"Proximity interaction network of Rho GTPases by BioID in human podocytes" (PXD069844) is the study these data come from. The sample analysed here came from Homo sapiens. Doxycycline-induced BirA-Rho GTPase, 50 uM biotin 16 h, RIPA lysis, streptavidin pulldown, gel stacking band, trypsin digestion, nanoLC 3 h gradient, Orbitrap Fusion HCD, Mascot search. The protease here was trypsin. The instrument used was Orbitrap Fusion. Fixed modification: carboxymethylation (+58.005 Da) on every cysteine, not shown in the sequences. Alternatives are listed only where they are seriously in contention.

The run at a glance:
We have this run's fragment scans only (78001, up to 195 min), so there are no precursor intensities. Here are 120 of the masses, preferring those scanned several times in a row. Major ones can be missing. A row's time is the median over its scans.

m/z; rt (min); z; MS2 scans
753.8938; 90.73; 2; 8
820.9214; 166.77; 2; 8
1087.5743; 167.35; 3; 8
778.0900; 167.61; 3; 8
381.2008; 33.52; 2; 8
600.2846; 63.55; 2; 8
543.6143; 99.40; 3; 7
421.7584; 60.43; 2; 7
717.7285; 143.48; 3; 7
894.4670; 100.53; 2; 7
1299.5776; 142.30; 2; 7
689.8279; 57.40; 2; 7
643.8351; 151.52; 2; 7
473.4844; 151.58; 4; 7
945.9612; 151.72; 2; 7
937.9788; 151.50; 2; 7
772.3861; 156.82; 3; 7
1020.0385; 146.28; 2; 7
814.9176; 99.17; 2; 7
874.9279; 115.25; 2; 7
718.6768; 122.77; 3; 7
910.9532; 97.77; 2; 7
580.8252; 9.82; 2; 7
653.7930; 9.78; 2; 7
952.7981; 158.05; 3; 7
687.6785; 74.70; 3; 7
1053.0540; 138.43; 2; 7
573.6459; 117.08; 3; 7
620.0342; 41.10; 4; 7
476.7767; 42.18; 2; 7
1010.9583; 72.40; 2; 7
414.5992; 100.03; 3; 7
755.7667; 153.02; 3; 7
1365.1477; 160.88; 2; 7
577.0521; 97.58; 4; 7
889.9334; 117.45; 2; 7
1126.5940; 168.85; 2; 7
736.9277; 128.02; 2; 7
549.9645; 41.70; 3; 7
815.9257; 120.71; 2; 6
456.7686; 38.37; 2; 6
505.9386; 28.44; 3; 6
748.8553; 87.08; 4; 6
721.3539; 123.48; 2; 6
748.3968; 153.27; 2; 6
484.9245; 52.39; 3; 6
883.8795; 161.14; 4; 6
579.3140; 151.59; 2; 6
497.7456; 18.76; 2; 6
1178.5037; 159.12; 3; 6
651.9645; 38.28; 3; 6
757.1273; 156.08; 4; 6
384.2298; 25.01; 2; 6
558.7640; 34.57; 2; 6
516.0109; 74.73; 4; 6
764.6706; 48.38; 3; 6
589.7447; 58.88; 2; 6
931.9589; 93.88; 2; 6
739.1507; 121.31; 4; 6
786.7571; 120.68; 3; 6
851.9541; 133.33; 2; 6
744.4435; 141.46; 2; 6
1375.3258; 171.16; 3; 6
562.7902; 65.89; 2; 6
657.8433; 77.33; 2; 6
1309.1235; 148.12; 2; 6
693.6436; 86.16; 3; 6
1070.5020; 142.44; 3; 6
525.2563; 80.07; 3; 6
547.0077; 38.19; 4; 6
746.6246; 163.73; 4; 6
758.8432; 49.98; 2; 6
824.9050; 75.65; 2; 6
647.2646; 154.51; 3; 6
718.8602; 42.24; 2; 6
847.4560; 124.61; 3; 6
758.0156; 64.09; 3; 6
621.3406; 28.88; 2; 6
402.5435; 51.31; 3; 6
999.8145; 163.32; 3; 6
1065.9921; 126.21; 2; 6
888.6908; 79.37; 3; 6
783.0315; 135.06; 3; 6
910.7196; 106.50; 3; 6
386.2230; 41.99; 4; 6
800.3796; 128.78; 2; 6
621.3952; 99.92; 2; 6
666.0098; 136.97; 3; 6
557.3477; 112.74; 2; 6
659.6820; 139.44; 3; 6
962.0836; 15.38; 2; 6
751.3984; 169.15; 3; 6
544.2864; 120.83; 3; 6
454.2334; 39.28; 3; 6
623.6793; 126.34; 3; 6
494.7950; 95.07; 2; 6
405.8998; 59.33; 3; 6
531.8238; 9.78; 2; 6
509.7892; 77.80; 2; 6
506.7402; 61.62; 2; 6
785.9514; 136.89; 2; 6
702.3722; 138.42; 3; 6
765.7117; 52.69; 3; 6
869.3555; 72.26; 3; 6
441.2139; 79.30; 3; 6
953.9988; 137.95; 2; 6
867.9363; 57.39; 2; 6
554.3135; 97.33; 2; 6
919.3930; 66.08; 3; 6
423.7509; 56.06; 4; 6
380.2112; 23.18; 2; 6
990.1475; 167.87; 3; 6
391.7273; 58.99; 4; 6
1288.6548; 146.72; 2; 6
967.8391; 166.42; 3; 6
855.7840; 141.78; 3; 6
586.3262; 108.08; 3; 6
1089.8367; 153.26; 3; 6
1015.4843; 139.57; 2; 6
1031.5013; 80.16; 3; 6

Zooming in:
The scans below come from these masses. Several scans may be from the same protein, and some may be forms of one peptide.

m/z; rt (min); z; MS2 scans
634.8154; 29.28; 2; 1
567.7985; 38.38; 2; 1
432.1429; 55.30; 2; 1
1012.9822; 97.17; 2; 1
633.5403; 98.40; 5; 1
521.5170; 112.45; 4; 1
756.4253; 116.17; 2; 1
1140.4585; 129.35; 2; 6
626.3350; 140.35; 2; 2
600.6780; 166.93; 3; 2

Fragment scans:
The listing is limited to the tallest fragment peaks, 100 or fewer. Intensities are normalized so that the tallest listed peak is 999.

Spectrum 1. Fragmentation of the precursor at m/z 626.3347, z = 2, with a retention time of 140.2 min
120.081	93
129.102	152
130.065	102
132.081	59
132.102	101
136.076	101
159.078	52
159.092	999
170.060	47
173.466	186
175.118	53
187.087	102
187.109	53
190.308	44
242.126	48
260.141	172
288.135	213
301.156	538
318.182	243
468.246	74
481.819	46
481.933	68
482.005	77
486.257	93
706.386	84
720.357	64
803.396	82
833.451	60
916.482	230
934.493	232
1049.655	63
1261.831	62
Proposed peptide: LDKESFLTWL
Match confidence: 0.99
Fragment matches: imm F at 120.081, y(1) at 132.102, imm W at 159.092, internal TW-CO at 260.141, internal TW at 288.135, y(2) at 318.182, b(4)-H2O at 468.246, b(4) at 486.257, b(6) at 720.357, b(7) at 833.451, b(8)-H2O at 916.482, b(8) at 934.493

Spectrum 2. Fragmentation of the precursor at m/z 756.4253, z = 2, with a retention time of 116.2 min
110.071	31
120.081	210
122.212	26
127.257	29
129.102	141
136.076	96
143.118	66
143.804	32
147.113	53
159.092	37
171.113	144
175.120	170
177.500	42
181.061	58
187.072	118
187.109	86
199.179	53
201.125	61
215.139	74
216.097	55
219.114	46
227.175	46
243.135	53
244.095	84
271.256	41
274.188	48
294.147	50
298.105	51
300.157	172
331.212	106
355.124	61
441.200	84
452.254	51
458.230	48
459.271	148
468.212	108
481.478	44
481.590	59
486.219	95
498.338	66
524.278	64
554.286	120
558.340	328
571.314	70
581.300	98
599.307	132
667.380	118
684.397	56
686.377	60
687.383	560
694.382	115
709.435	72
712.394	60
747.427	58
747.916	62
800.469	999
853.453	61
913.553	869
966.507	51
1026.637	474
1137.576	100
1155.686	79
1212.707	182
Proposed peptide: LGEGELLLEVQGVR
Match confidence: 0.99
Fragment matches: a(2) at 143.118, b(2) at 171.113, y(1) at 175.120, internal GE at 187.072, internal EL-CO at 215.139, internal LL at 227.175, internal EL at 243.135, internal GEG at 244.095, y(2) at 274.188, b(3) at 300.157, y(3) at 331.212, a(5) at 458.230, y(4) at 459.271, b(5)-H2O at 468.212, b(5) at 486.219, y(5) at 558.340, a(6) at 571.314, b(6)-H2O at 581.300, b(6) at 599.307, a(7) at 684.397, y(6) at 687.383, b(7)-H2O at 694.382, b(7) at 712.394, precursor-H2O++ at 747.427, precursor-NH3++ at 747.916, y(7) at 800.469, y(8) at 913.553, y(9) at 1026.637, y(10) at 1155.686, y(11) at 1212.707

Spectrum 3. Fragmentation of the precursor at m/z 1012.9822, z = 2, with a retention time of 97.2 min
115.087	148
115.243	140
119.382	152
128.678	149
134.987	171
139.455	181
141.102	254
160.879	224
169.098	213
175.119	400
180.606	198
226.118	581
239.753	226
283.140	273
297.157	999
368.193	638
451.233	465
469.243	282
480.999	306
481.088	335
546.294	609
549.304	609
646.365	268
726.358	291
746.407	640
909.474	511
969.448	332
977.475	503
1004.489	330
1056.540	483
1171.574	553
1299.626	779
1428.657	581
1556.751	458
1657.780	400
Proposed peptide: APQATQEQDFYTVELER
Match confidence: 0.99
Fragment matches: a(2) at 141.102, b(2) at 169.098, y(1) at 175.119, internal PQ at 226.118, b(3) at 297.157, b(4) at 368.193, b(5)-H2O at 451.233, b(5) at 469.243, y(4) at 546.294, y(6) at 746.407, y(7) at 909.474, y(16)++ at 977.475, y(8) at 1056.540, y(9) at 1171.574, y(10) at 1299.626, y(11) at 1428.657, y(13) at 1657.780

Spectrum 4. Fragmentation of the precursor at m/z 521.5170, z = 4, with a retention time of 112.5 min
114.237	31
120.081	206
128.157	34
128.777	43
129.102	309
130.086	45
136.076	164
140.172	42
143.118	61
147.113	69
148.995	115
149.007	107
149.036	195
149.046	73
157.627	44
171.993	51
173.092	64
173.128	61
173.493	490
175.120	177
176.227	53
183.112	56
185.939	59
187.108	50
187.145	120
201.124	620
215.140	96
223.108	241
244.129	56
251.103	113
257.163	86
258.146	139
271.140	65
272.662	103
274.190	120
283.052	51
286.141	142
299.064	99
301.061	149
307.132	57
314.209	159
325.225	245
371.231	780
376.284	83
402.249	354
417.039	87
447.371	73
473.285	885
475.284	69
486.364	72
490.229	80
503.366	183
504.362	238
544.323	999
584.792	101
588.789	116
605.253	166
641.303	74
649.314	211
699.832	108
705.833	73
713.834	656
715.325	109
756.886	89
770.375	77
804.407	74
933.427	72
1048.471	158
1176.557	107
Proposed peptide: SYKDFLREEEEIAAQVR
Match confidence: 0.99
Fragment matches: imm F at 120.081, imm Y at 136.076, y(1) at 175.120, a(2) at 223.108, internal KD at 244.129, b(2) at 251.103, y(2)-NH3 at 257.163, internal AAQ at 271.140, y(5)++ at 272.662, y(2) at 274.190, y(3) at 402.249, y(4) at 473.285, y(5) at 544.323, b(9)++ at 584.792, b(5) at 641.303, b(10)++ at 649.314, b(11)++ at 713.834, b(12)++ at 770.375

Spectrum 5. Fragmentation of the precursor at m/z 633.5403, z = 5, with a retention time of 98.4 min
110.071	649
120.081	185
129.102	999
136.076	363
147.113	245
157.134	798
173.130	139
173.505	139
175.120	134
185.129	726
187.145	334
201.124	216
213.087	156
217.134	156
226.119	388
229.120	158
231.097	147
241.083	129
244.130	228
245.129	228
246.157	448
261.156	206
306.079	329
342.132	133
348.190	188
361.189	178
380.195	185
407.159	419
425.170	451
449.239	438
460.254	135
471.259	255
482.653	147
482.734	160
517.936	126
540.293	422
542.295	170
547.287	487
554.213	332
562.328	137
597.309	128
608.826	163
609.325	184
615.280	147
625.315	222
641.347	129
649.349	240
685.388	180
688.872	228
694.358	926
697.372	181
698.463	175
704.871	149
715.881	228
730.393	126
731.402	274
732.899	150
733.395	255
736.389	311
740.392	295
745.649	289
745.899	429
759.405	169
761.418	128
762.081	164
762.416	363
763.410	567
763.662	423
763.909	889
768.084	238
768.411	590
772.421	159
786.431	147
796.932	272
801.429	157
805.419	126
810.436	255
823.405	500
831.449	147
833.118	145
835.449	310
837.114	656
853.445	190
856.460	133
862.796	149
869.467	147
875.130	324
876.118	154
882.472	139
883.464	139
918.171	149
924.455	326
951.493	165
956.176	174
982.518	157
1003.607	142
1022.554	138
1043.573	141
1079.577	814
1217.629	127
Proposed peptide: IALDKNPETRPSAAQLLEHPFVSSITSNK
Match confidence: 0.99
Fragment matches: imm H at 110.071, imm F at 120.081, y(1)-H2O at 129.102, y(1) at 147.113, a(2) at 157.134, b(2) at 185.129, y(2)-NH3 at 244.130, y(2) at 261.156, y(3) at 348.190, internal LEH at 380.195, y(4) at 449.239, internal LDKN at 471.259, y(10)++ at 540.293, y(5) at 562.328, y(11)++ at 608.826, b(11)-H2O++ at 609.325, y(6) at 649.349, b(13)-NH3++ at 688.872, b(13)++ at 697.372, b(14)++ at 732.899, b(14)++ 13C at 733.395, y(7) at 736.389, y(14)++ at 786.431, b(15)++ at 796.932, y(8) at 835.449, y(23)+++ at 837.114, y(24)+++ at 875.130, y(26)+++ at 956.176, b(9) at 982.518, y(10) at 1079.577

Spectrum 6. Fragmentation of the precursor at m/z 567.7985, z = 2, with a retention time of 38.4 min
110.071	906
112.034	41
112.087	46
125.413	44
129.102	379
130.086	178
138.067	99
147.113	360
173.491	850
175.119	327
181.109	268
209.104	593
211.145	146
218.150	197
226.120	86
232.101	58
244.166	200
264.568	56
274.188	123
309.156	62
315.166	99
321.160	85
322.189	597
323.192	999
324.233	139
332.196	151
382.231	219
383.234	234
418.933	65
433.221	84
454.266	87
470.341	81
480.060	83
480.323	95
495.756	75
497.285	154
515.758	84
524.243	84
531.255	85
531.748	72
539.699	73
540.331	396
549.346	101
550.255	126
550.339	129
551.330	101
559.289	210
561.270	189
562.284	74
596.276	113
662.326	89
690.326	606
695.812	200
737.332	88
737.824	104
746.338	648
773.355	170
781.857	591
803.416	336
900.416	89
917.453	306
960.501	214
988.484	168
Proposed peptide: RFEQEINAK
Match confidence: 0.99
Fragment matches: imm R-NH3 at 112.087, y(1)-H2O at 129.102, y(1)-NH3 at 130.086, y(1) at 147.113, y(2) at 218.150, y(3)-NH3 at 315.166, y(3) at 332.196, b(3) at 433.221, precursor-NH3++ at 559.289, b(4) at 561.270, a(5) at 662.326, b(5) at 690.326, b(6) at 803.416, b(7)-NH3 at 900.416, b(7) at 917.453, b(8) at 988.484

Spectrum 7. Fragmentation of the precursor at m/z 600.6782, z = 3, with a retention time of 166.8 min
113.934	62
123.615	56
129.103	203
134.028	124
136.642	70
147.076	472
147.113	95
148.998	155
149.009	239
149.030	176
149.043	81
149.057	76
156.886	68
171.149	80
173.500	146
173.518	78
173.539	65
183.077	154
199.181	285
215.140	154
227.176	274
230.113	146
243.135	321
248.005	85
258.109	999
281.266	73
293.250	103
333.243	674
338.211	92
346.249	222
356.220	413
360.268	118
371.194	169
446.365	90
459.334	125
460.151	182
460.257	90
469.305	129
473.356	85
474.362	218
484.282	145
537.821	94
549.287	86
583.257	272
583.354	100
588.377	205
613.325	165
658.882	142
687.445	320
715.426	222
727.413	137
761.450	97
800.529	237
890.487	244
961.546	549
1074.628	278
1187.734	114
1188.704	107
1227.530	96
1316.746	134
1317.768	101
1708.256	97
Proposed peptide: AGEIIEIINKAGFT[Dehydrated]ITK
Match confidence: 0.20
Close rivals: AGEIIEIINKAGFTIT[Dehydrated]K - 0.20
Localization is not certain.
Fragment matches (top candidate): y(1)-H2O at 129.103, y(1) at 147.113, a(3) at 230.113, b(3) at 258.109, internal EII-H2O at 338.211, internal EII at 356.220, b(4) at 371.194, internal IIEI at 469.305, b(5) at 484.282, y(10)++ at 537.821, b(6) at 613.325, y(12)++ at 658.882, y(13)++ at 715.426, y(9) at 961.546, y(10) at 1074.628, y(11) at 1187.734, y(12) at 1316.746

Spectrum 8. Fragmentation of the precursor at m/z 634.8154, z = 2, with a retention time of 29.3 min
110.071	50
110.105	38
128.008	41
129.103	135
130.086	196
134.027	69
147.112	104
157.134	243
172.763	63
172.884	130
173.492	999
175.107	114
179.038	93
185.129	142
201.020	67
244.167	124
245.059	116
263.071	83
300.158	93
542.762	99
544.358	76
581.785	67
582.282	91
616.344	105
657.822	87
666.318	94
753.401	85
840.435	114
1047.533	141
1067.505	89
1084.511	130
Proposed peptide: ALDESHNQNLK
Match confidence: 0.99
Fragment matches: imm H at 110.071, y(1)-H2O at 129.103, y(1)-NH3 at 130.086, y(1) at 147.112, a(2) at 157.134, b(2) at 185.129, b(3) at 300.158, y(9)++ at 542.762, y(5) at 616.344, y(6) at 753.401, y(7) at 840.435, y(9) at 1084.511

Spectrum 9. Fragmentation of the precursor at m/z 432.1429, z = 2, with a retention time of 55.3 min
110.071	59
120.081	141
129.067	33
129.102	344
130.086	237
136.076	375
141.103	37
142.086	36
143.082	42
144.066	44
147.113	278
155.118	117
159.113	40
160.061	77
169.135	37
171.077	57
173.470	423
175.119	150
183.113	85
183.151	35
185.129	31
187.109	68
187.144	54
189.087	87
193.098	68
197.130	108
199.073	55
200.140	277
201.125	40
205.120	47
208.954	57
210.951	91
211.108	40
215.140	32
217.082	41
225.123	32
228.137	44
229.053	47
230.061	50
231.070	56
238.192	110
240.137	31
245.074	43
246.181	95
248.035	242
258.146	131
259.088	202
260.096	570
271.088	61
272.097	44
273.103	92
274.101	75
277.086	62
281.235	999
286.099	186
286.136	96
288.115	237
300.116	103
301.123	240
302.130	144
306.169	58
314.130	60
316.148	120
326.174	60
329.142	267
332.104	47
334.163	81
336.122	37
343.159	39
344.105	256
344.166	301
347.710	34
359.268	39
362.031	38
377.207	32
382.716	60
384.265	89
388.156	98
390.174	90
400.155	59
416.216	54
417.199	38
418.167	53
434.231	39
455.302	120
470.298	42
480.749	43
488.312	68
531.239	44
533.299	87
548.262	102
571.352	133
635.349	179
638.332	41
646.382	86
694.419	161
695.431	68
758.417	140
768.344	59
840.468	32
Proposed peptide: unidentified

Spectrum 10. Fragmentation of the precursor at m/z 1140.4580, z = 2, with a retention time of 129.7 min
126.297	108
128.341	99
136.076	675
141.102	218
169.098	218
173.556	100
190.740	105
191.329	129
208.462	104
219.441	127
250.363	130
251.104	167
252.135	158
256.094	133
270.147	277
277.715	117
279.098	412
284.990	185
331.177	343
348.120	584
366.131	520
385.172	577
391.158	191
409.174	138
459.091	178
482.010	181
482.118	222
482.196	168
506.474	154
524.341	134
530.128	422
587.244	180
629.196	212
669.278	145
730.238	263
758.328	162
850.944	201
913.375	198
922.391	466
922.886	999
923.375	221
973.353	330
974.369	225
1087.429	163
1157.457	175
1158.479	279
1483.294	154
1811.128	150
Proposed peptide: unidentified

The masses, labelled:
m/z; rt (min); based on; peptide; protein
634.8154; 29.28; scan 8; ALDESHNQNLK; STK10
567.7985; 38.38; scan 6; RFEQEINAK; STK10
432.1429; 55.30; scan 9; unknown; -
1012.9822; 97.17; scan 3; APQATQEQDFYTVELER; MAGI1
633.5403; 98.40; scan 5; IALDKNPETRPSAAQLLEHPFVSSITSNK; STK10
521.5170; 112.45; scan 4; SYKDFLREEEEIAAQVR; HMGXB4
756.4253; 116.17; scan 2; LGEGELLLEVQGVR; MAGI1
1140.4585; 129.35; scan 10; unknown; -
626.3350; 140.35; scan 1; LDKESFLTWL; YAP1
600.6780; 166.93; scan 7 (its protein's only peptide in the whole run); AGEIIEIINKAGFT[Dehydrated]ITK (only a guess); NME7, if the peptide is right (rests on one peptide)

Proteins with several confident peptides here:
- Scans 2 and 3: 2 peptides of Membrane-associated guanylate kinase, WW and PDZ domain-containing protein 1 (MAGI1, Q96QZ7). These scans cover residues 64-77 and 1141-1157 of its 1491 residues.
- Scans 5, 6 and 8: 3 peptides of Serine/threonine-protein kinase 10 (STK10, O94804). These scans cover residues 273-301, 597-605 and 901-911 of its 968 residues.